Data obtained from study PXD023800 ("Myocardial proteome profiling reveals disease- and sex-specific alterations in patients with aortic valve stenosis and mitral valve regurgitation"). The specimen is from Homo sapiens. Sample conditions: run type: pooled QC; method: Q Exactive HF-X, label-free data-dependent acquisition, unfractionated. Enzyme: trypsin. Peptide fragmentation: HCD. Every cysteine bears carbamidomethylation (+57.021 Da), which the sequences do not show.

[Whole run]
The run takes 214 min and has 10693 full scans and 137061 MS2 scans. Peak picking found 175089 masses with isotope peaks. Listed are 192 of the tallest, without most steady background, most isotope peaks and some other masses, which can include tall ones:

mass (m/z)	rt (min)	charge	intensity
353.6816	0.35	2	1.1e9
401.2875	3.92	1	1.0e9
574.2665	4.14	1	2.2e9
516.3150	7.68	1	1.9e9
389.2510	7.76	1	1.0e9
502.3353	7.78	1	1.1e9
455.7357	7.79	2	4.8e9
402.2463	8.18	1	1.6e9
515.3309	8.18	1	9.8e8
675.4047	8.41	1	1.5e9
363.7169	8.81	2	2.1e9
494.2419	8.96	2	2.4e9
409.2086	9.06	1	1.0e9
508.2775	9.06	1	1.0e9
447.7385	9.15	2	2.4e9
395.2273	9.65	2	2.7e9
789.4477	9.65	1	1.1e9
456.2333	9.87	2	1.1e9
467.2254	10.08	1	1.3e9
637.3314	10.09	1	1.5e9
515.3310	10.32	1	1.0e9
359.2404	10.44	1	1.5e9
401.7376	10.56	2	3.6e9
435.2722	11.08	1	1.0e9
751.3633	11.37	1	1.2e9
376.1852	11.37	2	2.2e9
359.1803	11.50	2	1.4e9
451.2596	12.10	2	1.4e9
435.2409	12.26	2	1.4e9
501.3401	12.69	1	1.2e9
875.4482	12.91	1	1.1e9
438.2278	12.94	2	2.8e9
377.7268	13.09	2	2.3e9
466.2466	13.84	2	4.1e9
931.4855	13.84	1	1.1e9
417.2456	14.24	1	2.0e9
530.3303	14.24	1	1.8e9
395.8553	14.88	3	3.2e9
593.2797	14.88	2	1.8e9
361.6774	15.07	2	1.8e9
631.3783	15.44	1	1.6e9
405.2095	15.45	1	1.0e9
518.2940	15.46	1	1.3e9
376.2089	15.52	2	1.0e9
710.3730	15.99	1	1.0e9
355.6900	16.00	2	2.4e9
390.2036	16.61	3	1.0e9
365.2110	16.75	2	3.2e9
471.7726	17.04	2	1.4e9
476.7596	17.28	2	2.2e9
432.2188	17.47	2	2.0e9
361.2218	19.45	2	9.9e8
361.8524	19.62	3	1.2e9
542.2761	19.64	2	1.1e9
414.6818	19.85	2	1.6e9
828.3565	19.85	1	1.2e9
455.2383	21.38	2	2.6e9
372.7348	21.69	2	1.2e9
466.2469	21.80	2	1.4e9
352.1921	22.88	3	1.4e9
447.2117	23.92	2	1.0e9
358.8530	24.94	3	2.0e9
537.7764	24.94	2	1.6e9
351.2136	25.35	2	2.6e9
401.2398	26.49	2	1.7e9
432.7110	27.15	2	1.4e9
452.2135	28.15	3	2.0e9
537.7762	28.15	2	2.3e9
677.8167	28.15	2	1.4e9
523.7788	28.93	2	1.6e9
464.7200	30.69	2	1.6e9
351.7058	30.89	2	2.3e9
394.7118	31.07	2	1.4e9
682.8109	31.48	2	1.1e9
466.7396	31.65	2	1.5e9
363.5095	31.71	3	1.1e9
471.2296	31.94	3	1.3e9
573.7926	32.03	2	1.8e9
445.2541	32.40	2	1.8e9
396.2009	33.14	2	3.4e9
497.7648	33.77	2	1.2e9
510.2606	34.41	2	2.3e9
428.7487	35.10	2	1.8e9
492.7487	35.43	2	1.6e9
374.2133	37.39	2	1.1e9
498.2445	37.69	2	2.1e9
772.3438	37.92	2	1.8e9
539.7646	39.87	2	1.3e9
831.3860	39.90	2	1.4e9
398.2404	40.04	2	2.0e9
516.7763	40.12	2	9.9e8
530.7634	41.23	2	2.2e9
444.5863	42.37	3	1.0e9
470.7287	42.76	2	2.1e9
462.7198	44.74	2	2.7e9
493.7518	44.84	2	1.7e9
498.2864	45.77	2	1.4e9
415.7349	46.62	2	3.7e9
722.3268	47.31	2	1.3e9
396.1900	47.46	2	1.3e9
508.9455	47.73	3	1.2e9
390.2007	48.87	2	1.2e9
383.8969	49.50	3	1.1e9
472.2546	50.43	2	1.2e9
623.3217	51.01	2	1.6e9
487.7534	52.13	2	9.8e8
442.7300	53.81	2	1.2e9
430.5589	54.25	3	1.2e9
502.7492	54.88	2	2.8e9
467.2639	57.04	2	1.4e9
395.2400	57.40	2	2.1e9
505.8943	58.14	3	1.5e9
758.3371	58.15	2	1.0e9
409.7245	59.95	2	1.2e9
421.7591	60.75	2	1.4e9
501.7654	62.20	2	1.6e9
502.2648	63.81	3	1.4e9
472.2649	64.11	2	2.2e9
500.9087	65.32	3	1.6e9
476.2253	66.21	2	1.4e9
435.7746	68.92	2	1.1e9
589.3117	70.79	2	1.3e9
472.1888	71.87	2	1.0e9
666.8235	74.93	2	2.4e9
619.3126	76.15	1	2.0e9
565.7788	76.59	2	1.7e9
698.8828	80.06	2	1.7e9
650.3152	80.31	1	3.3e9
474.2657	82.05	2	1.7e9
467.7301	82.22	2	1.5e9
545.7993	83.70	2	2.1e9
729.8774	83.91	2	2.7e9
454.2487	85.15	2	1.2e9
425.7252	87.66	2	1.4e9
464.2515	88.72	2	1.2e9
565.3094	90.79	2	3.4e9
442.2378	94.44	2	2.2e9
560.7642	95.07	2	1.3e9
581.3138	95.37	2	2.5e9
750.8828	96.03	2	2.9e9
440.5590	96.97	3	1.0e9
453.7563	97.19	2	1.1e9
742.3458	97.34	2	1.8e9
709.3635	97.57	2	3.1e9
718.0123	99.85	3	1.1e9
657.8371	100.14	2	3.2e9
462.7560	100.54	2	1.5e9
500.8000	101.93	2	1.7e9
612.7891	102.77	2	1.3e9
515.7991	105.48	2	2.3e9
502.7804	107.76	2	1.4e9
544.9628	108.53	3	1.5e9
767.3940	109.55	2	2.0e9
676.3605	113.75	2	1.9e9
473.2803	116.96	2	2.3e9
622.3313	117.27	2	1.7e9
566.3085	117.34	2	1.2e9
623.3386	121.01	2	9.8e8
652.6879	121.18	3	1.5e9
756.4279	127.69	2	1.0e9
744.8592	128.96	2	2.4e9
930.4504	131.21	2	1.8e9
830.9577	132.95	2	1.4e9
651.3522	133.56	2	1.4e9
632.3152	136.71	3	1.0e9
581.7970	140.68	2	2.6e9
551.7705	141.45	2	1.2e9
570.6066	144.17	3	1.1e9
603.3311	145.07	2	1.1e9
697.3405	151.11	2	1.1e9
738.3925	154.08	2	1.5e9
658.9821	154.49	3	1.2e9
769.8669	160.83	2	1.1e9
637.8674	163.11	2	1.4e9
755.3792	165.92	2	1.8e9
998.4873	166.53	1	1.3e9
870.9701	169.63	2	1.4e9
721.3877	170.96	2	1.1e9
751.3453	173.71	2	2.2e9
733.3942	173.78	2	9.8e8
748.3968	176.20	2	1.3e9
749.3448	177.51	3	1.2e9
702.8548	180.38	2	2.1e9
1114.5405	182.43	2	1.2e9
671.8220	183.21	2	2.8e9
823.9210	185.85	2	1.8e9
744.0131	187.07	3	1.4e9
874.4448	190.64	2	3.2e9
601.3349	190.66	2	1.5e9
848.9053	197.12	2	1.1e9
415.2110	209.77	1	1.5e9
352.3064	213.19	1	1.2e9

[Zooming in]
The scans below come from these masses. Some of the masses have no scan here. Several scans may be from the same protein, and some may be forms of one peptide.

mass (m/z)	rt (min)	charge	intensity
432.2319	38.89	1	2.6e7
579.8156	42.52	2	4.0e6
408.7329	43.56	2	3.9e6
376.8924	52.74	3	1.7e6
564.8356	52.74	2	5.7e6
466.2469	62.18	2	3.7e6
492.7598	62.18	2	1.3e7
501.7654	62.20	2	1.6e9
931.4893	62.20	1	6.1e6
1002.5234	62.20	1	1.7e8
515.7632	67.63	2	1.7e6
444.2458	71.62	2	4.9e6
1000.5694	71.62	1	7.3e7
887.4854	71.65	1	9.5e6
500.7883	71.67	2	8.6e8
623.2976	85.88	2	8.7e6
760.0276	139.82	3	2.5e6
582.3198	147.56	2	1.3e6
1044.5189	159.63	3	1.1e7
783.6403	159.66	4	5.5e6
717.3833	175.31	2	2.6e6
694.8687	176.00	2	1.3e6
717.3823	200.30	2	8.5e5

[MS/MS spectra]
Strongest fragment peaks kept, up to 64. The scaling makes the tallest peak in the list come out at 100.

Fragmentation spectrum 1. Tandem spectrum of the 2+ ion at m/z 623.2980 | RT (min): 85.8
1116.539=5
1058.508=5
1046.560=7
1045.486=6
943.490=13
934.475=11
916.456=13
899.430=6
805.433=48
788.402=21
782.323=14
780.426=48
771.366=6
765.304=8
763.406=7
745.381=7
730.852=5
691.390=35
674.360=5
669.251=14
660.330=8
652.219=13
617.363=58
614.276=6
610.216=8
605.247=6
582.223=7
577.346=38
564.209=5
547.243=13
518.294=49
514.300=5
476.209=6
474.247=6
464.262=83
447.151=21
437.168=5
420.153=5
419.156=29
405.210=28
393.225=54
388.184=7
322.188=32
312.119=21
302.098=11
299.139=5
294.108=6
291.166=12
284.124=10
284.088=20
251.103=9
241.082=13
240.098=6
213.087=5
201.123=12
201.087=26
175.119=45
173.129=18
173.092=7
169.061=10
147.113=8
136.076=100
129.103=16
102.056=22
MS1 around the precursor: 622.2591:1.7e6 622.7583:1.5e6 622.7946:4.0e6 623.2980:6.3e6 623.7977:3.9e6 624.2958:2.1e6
Peak identities:
102.056: a1
173.092: internal-AE-CO
175.119: y1
201.087: internal-AE
213.087: a2
241.082: b2
284.124: a3
294.108: b3-H2O
312.119: b3
322.188: y2
393.225: y3
464.262: y4
577.346: y5
652.219: b6-NH3
669.251: b6
674.360: y6-NH3
691.390: y6
765.304: b7-NH3
788.402: y7-NH3
805.433: y7
916.456: y8-H2O
934.475: y8
1116.539: y10
First choice: EE[Dehydrated]AENNLAAFR
Probability correct: 50%
Alternative assignments: E[Dehydrated]EAENNLAAFR, probability 35%
Protein: Desmin (DES, P17661)

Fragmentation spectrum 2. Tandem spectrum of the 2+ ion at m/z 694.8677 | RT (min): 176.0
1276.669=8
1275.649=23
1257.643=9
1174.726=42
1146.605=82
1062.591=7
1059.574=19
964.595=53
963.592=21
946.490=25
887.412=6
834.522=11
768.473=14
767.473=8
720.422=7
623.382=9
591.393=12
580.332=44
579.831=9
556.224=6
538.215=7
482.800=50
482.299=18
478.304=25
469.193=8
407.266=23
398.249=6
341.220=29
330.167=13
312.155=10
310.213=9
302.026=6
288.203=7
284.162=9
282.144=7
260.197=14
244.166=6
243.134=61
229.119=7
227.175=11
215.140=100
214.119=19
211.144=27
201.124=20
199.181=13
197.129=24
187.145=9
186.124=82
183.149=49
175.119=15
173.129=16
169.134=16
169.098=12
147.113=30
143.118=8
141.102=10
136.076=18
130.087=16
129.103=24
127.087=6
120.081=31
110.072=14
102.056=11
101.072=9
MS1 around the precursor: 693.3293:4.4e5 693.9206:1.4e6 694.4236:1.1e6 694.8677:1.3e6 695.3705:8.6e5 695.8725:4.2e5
Peak identities:
102.056: imm(E)
120.081: imm(F)
129.103: y1-H2O
130.087: y1-NH3
147.113: y1
215.140: a2
243.134: b2
260.197: y2
312.155: b3-H2O
330.167: b3
407.266: y3
469.193: internal-LN[Ammonia-loss]EE
478.304: y4
591.393: y5
946.490: y8
1059.574: y9
1146.605: y10
1257.643: y11-H2O
1275.649: y11
First choice: IESLN[Ammonia-loss]EEIAFLK
Probability correct: 75%
Protein: Desmin (DES, P17661), if the peptide is right

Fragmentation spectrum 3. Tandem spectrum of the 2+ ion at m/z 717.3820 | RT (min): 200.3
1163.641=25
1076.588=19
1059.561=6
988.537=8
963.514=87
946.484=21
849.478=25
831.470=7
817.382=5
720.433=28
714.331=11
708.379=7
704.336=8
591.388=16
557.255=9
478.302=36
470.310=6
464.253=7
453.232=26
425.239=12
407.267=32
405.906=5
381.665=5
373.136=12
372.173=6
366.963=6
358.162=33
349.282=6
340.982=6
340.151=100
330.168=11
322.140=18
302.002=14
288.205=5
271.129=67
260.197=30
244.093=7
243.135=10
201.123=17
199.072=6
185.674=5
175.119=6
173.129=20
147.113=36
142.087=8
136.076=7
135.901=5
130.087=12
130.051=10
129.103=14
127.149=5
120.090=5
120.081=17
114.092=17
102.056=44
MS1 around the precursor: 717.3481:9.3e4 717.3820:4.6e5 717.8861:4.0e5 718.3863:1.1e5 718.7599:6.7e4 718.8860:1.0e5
Peak identities:
102.056: imm(E)
114.092: a1
120.081: imm(F)
129.103: y1-H2O
130.087: y1-NH3
142.087: b1
147.113: y1
173.129: internal-SL-CO
201.123: internal-SL
243.135: a2
244.093: internal-NE
260.197: y2
271.129: b2
330.168: a3
340.151: b3-H2O
358.162: b3
373.136: internal-NEE
407.267: y3
425.239: y7^2
453.232: b4-H2O
478.302: y4
591.388: y5
708.379: precursor-H2O^2
714.331: b6
720.433: y6
831.470: y7-H2O
849.478: y7
946.484: y8-NH3
963.514: y8
1059.561: y9-NH3
1076.588: y9
1163.641: y10
First choice: [Formyl]-IESLNEEIAFLK
Probability correct: 90%
Protein: Desmin (DES, P17661)

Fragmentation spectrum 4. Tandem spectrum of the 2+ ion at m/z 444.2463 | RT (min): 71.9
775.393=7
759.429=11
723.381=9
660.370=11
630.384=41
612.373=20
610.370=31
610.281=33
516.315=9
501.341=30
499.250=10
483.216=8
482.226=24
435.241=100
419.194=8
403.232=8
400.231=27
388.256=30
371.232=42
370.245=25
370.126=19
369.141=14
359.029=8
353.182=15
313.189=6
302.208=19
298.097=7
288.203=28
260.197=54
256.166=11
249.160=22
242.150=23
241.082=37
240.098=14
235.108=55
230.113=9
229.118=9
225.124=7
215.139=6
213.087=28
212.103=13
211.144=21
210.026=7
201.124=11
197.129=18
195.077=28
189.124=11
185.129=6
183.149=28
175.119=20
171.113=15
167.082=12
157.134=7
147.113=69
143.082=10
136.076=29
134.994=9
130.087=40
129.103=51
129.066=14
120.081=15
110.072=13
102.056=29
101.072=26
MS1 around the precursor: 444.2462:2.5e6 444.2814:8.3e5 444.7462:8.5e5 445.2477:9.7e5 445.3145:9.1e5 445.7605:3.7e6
Peak identities:
101.072: a1
102.056: imm(E)
129.103: y1-H2O
130.087: y1-NH3
147.113: y1
230.113: a2
240.098: b2-H2O
241.082: b2-NH3
242.150: internal-IQ
260.197: y2
369.141: b3-H2O
370.126: b3-NH3
370.245: y3-H2O
371.232: y3-NH3
388.256: y3
435.241: precursor-H2O^2
482.226: b4-H2O
501.341: y4
610.281: b5-H2O
612.373: y5-H2O
630.384: y5
759.429: y6
First choice: QEEIQLK
Probability correct: 99%
Protein: Desmin (DES, P17661)

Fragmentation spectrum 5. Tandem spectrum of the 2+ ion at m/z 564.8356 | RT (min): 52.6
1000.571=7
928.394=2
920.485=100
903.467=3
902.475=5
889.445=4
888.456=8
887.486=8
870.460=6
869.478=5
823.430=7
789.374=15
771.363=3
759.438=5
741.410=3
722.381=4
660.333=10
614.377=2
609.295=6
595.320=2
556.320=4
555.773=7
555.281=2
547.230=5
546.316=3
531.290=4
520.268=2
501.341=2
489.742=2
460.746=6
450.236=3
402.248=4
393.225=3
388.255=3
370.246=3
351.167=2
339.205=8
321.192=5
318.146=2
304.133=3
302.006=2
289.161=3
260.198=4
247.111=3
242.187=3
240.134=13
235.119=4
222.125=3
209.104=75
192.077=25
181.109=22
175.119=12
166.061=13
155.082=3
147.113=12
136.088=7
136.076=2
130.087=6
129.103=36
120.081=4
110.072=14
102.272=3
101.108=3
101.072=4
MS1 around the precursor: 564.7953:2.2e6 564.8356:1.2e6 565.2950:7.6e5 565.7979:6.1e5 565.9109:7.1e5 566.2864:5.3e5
Compared with scan 4, this peptide measures about 241.18 Da heavier. Shared peaks include that scan's y1, y2, y3 and y4.
Peak identities:
101.072: imm(Q)
101.108: a1
129.103: y1-H2O
130.087: y1-NH3
147.113: y1
242.187: b2
260.198: y2
370.246: b3
388.255: y3
501.341: y4
556.320: precursor-NH3^2
741.410: b6
869.478: b7
870.460: y7-NH3
887.486: y7
1000.571: y8
First choice: KLQEEIQLK
Probability correct: 90%
Protein: Desmin (DES, P17661)

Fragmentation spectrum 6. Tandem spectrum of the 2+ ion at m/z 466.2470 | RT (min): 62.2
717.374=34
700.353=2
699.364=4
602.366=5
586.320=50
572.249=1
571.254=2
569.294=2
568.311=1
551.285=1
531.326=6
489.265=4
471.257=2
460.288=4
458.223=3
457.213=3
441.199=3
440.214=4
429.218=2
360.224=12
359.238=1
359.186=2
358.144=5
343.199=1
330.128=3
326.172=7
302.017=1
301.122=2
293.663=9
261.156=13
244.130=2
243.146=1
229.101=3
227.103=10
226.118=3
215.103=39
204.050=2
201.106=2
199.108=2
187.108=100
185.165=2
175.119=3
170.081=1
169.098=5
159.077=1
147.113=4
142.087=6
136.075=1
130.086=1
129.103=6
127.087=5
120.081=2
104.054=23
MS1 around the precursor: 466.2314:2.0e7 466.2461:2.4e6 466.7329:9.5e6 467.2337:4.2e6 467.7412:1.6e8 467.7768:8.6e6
Peak identities:
175.119: y1
187.108: a2
215.103: b2
226.118: internal-AAT-H2O
244.130: internal-AAT
330.128: b3
359.238: y3
460.288: y4
531.326: y5
602.366: y6
First choice: DVDAATLAR
Probability correct: 99%
Protein: Desmin (DES, P17661)

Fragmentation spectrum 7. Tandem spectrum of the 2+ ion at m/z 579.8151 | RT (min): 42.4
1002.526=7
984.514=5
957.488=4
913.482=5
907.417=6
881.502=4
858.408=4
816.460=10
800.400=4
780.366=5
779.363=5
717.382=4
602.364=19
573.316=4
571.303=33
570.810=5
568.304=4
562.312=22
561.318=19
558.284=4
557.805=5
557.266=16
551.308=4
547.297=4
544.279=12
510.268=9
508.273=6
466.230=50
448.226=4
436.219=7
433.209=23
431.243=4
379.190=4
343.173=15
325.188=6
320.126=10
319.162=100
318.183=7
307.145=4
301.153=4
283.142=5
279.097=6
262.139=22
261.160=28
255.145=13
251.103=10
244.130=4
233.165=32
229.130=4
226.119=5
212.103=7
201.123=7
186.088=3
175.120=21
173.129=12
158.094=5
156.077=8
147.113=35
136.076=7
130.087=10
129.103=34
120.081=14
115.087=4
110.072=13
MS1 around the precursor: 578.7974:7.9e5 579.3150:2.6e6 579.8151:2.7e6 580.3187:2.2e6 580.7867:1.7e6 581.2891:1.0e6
Relative to scan 6, this peptide measures about 227.14 Da heavier. Recurring here: that scan's y1 and y6. Shifted by that mass: scan 6's b3 to 557.266 (b5 here).
Peak identities:
158.094: y1-NH3
175.120: y1
229.130: y2-NH3
343.173: b3
557.266: b5
570.810: precursor-H2O^2
571.303: precursor-NH3^2
602.364: y6
717.382: y7
800.400: b8
816.460: y8
913.482: b9
984.514: b10
1002.526: y10
First choice: RADVDAATLAR
Probability correct: 99%
Protein: Desmin (DES, P17661)

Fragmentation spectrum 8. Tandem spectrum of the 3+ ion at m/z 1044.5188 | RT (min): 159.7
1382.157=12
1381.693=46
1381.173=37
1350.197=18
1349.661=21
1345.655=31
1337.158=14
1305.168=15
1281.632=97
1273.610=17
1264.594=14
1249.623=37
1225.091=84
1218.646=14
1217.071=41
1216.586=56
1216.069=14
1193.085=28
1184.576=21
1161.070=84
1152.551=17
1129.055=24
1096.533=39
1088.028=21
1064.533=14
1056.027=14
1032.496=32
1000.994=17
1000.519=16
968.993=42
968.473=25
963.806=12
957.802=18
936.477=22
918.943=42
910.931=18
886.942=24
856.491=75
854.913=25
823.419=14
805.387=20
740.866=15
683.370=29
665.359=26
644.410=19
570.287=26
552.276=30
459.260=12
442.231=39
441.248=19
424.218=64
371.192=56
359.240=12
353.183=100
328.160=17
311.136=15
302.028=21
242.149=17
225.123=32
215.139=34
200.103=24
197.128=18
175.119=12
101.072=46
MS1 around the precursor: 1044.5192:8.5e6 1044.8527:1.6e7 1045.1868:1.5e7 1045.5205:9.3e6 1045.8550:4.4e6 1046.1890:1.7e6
Peak identities:
101.072: imm(Q)
175.119: y1
200.103: internal-QA
215.139: a2
225.123: b2-H2O
242.149: internal-LQ
328.160: internal-QAQ
353.183: b3-H2O
359.240: y3
371.192: b3
424.218: b4-H2O
441.248: internal-LQAQ
442.231: b4
552.276: b5-H2O
570.287: b5
644.410: y6
665.359: b6-H2O
683.370: b6
740.866: y13^2
805.387: y14^2
854.913: y15^2
856.491: y8
886.942: y16-CH4SO^2
918.943: y16^2
936.477: y17-CH4SO^2
963.806: y25^3
968.473: y17^2
1032.496: y18^2
1064.533: y19-CH4SO^2
1088.028: y19-NH3^2
1096.533: y19^2
1129.055: y20-CH4SO^2
1152.551: y20-NH3^2
1161.070: y20^2
1193.085: y21-CH4SO^2
1216.069: y21-H2O^2
1216.586: y21-NH3^2
1218.646: y11
1225.091: y21^2
1249.623: y22-CH4SO^2
1281.632: y22^2
1337.158: y23-NH3^2
1345.655: y23^2
1381.173: y24^2
First choice: ELQAQLQEQQVQVEM[Oxidation]DM[Oxidation]SKPDLTAALR
Probability correct: 99%
Protein: Desmin (DES, P17661)

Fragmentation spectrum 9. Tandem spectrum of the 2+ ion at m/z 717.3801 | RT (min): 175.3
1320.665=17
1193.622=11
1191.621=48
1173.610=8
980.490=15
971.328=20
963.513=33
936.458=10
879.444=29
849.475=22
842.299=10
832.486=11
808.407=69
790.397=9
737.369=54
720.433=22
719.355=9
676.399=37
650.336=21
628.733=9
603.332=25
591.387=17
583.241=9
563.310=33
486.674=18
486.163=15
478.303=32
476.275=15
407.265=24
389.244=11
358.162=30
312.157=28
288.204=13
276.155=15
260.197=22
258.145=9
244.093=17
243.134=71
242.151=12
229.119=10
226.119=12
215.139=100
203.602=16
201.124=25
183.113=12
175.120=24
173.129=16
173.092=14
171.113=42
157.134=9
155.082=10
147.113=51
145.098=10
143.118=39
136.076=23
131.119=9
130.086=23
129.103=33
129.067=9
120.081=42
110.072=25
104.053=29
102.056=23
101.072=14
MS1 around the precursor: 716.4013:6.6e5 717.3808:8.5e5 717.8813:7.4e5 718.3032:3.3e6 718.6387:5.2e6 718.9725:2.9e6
Same precursor as scan 3, but 25 min earlier. A modification may sit on another residue here, which would move the fragments between the two sites. Recurring here: that scan's y1, y2, y3, y4, y5, y6, y7 and y8.
Peak identities:
102.056: imm(E)
120.081: imm(F)
129.103: y1-H2O
130.086: y1-NH3
147.113: y1
215.139: a2
243.134: b2
260.197: y2
358.162: b3
407.265: y3
478.303: y4
591.387: y5
720.433: y6
849.475: y7
963.513: y8
1173.610: y10-H2O
1191.621: y10
1320.665: y11
First choice: IES[Formyl]LNEEIAFLK
Probability correct: 90%
Protein: Desmin (DES, P17661)

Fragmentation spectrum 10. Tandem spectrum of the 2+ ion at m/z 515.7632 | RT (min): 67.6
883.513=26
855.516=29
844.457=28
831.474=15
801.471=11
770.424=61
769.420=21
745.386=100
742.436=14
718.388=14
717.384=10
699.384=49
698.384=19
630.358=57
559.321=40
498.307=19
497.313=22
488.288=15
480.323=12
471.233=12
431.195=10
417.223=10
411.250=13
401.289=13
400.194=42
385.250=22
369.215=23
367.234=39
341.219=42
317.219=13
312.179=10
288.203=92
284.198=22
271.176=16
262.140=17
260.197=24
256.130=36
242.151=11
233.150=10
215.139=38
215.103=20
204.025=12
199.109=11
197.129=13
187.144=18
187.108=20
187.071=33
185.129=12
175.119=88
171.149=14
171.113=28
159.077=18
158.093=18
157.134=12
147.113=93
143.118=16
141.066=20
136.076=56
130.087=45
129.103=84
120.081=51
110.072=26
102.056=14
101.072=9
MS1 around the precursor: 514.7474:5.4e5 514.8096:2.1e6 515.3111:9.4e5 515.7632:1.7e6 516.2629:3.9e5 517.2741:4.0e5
Against scan 6, the neutral mass is about 99.03 Da heavier. Shared peaks include that scan's y1. Shifted by that mass: that scan's y4 to 559.321 (y5 here), y5 to 630.358 (y6 here).
Peak identities:
158.093: y1-NH3
159.077: a2
175.119: y1
187.071: b2
488.288: y4
559.321: y5
630.358: y6
745.386: y7
844.457: y8
First choice: ADVDAAT[Formyl]LAR
Probability correct: 85%
Protein: Desmin (DES, P17661)

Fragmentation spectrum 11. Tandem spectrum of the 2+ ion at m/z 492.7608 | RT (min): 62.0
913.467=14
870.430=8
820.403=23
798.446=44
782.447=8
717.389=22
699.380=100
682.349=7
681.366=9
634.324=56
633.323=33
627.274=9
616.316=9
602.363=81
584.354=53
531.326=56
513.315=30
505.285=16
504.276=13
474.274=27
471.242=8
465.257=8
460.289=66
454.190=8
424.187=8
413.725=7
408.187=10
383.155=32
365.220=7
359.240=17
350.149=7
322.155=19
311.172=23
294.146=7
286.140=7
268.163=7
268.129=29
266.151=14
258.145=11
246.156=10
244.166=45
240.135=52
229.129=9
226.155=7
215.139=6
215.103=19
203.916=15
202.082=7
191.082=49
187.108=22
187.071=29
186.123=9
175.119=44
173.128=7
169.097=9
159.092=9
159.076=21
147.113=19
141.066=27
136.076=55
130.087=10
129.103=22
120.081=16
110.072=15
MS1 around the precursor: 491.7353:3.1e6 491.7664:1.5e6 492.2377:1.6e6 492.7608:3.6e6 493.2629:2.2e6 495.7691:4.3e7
Against scan 10, the neutral mass is about 46.00 Da lighter. Recurring here: scan 10's b2 and y1. Moved by the same mass: that scan's y7 to 699.380, y8 to 798.446.
Peak identities:
159.076: a2
175.119: y1
187.071: b2
187.108: internal-DV-CO
215.103: internal-DV
215.139: internal-TL
229.129: y2-NH3
246.156: y2
258.145: a3
268.129: b3-H2O
286.140: b3
359.240: y3
383.155: b4
454.190: b5
460.289: y4
513.315: y5-H2O
531.326: y5
584.354: y6-H2O
602.363: y6
681.366: y7-H2O
682.349: y7-NH3
699.380: y7
798.446: y8
913.467: y9
First choice: ADVD[Dehydrated]AATLAR
Probability correct: 90%
Protein: Desmin (DES, P17661)

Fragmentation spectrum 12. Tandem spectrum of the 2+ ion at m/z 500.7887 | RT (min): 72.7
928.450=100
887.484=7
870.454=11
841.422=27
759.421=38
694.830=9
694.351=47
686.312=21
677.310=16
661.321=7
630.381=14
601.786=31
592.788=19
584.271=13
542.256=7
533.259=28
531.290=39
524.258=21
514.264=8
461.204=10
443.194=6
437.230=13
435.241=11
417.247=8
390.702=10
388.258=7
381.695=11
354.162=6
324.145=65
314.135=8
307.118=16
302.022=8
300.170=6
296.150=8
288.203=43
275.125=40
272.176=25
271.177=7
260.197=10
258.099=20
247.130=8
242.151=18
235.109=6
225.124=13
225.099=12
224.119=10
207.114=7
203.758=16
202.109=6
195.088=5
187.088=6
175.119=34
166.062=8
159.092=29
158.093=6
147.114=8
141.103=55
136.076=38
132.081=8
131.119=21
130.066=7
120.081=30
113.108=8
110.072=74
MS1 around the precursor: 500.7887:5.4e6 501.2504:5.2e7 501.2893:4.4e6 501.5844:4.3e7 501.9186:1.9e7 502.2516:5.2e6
Against scan 4, this peptide measures about 113.08 Da heavier. Recurring here: that scan's y1, y2, y3, y5 and y6.
Peak identities:
147.114: y1
225.124: b2-NH3
242.151: b2
260.197: y2
354.162: b3-NH3
388.258: y3
435.241: y7-H2O^2
630.381: y5
759.421: y6
870.454: y7-NH3
887.484: y7
First choice: LQEEIQLK
Probability correct: 90%
Protein: Desmin (DES, P17661)
Apparently also in the isolation window: IWHHSFYNELR (3+, m/z 501.25): y1 175.119, y2 288.203, b2 300.170, y3 417.247, b3 437.230, y4 531.290, b5 661.321, y5 694.351, y6 841.422, y7 928.450

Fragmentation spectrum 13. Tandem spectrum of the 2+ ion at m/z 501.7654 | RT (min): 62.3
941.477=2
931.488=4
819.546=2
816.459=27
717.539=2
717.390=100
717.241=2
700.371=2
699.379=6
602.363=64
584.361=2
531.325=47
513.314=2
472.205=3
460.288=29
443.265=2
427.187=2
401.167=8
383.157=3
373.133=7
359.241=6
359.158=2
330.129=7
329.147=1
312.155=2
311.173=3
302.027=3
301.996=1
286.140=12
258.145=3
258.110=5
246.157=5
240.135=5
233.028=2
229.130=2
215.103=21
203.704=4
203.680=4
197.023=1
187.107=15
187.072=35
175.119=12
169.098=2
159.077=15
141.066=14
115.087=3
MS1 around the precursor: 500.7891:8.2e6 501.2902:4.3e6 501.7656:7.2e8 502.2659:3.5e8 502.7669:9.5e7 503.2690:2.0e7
Relative to scan 11, this peptide measures about 18.01 Da heavier. The peaks in common include that scan's b2, b3, y1, y2, y3, y4, y5 and y6. Shifted by that mass: that scan's b4 to 401.167, b5 to 472.205, y7 to 717.390, y8 to 816.459, y9 to 931.488.
Peak identities:
159.077: a2
175.119: y1
187.072: b2
187.107: internal-DV-CO
215.103: internal-DV
229.130: y2-NH3
246.157: y2
258.110: internal-DAA
258.145: a3
286.140: b3
330.129: internal-DVD
359.158: internal-DAAT
359.241: y3
383.157: b4-H2O
401.167: b4
443.265: y4-NH3
460.288: y4
472.205: b5
513.314: y5-H2O
531.325: y5
602.363: y6
699.379: y7-H2O
717.390: y7
816.459: y8
931.488: y9
First choice: ADVDAATLAR
Probability correct: 99%
Protein: Desmin (DES, P17661)

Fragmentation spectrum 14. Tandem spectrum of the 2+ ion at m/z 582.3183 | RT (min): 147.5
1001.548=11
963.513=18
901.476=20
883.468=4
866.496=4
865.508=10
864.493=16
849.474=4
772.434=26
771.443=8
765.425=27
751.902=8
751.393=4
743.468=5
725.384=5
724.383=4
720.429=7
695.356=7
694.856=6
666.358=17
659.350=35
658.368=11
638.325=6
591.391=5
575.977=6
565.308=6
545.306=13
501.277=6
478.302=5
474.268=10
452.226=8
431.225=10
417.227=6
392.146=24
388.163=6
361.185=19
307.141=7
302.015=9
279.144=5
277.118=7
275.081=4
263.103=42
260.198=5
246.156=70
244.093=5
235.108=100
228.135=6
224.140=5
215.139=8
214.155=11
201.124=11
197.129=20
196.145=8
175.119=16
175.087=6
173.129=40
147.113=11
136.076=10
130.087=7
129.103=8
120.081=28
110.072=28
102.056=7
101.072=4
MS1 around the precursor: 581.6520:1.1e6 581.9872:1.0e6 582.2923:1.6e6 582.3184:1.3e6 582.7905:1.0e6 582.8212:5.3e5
Compared with scan 9, the neutral mass is about 270.12 Da lighter. Shared peaks include that scan's y1, y2, y4, y5, y6, y7 and y8.
Peak identities:
102.056: imm(E)
120.081: imm(F)
129.103: y1-H2O
130.087: y1-NH3
147.113: y1
173.129: a2
201.124: b2
260.198: y2
478.302: y4
591.391: y5
720.429: y6
849.474: y7
963.513: y8
First choice: SLNEEIAFLK
Probability correct: 95%
Protein: Desmin (DES, P17661)

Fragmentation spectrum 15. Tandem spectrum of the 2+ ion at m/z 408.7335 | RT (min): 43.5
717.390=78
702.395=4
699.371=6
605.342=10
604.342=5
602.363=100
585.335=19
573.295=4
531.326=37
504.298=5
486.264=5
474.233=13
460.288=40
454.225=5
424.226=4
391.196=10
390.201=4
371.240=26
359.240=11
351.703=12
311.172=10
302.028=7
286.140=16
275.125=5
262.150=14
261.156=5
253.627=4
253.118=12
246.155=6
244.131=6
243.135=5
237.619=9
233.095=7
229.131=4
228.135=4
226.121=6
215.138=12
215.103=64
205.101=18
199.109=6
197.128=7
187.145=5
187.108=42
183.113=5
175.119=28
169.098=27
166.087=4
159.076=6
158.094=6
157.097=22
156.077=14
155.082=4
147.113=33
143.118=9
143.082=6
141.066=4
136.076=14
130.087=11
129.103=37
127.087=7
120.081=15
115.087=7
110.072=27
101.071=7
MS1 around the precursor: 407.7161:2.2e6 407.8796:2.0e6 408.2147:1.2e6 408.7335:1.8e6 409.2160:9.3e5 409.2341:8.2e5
Against scan 6, the neutral mass is about 115.03 Da lighter. Shared peaks include that scan's y1, y3, y4, y5 and y6. Shifted by that mass: that scan's b3 to 215.103 (b2 here).
Peak identities:
115.087: internal-AA-CO
143.082: internal-AA
158.094: y1-NH3
175.119: y1
187.108: a2
187.145: internal-TL-CO
197.128: internal-TL-H2O
215.103: b2
215.138: internal-TL
226.121: internal-AAT-H2O
229.131: y2-NH3
244.131: internal-AAT
246.155: y2
286.140: b3
359.240: y3
460.288: y4
531.326: y5
585.335: y6-NH3
602.363: y6
717.390: y7
First choice: VDAATLAR
Probability correct: 99%
Protein: Desmin (DES, P17661)

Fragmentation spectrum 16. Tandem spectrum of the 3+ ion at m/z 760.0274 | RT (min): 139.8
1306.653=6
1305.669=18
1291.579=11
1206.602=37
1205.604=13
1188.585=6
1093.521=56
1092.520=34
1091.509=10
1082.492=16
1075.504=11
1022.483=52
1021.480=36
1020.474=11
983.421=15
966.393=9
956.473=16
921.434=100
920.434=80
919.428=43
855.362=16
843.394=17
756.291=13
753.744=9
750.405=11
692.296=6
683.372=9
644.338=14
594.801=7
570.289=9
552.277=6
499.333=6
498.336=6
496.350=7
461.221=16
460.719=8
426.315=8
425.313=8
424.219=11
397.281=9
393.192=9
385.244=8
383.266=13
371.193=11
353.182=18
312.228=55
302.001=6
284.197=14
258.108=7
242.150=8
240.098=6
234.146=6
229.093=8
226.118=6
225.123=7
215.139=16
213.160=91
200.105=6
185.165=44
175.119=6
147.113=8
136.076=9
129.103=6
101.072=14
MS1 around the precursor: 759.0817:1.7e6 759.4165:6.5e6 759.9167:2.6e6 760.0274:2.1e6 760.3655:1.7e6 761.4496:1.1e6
Against scan 8, the neutral mass is about 853.47 Da lighter. Recurring here: scan 8's b3, b5 and b6.
Peak identities:
101.072: imm(Q)
129.103: y1-H2O
147.113: y1
215.139: a2
225.123: b2-H2O
234.146: y2
353.182: b3-H2O
371.193: b3
424.219: b4-H2O
552.277: b5-H2O
570.289: b5
683.372: b6
692.296: y6-CH4SO
756.291: y6
855.362: y7
966.393: y8-NH3
983.421: y8
1082.492: y9
First choice: ELQAQLQEQQVQVEM[Oxidation]DMSK
Probability correct: 55%
Alternative assignments: ELQAQLQEQQVQVEMDM[Oxidation]SK, probability 35%
Protein: Desmin (DES, P17661)

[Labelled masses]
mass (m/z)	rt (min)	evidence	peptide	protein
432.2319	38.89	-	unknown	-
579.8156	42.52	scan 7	RADVDAATLAR	DES
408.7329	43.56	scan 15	VDAATLAR	DES
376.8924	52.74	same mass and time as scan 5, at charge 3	KLQEEIQLK	DES
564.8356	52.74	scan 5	KLQEEIQLK	DES
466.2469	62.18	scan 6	DVDAATLAR	DES
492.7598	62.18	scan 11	ADVD[Dehydrated]AATLAR	DES
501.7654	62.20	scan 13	ADVDAATLAR	DES
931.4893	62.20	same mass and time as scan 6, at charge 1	DVDAATLAR	DES
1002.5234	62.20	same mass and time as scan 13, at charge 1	ADVDAATLAR	DES
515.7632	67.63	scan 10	ADVDAAT[Formyl]LAR	DES
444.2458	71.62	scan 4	QEEIQLK	DES
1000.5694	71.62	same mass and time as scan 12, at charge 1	LQEEIQLK	DES
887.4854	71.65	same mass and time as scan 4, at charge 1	QEEIQLK	DES
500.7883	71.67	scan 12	LQEEIQLK	DES
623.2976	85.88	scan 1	EE[Dehydrated]AENNLAAFR (site uncertain)	DES
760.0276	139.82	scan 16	ELQAQLQEQQVQVEM[Oxidation]DMSK (site uncertain)	DES
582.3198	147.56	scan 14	SLNEEIAFLK	DES
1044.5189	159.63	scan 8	ELQAQLQEQQVQVEM[Oxidation]DM[Oxidation]SKPDLTAALR	DES
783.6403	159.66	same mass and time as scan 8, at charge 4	ELQAQLQEQQVQVEM[Oxidation]DM[Oxidation]SKPDLTAALR	DES
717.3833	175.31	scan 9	IES[Formyl]LNEEIAFLK	DES
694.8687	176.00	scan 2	IESLN[Ammonia-loss]EEIAFLK (uncertain)	DES, if the peptide is right
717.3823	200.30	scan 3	[Formyl]-IESLNEEIAFLK	DES

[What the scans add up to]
- Scans 1, 3, 4, 5, 6, 7, 8, 9, 10, 11, 12, 13, 14, 15 and 16: 12 peptides of Desmin (DES, P17661). These scans cover residues 193-222, 229-240 and 249-275 of its 470 residues. Scan 2 may belong here too.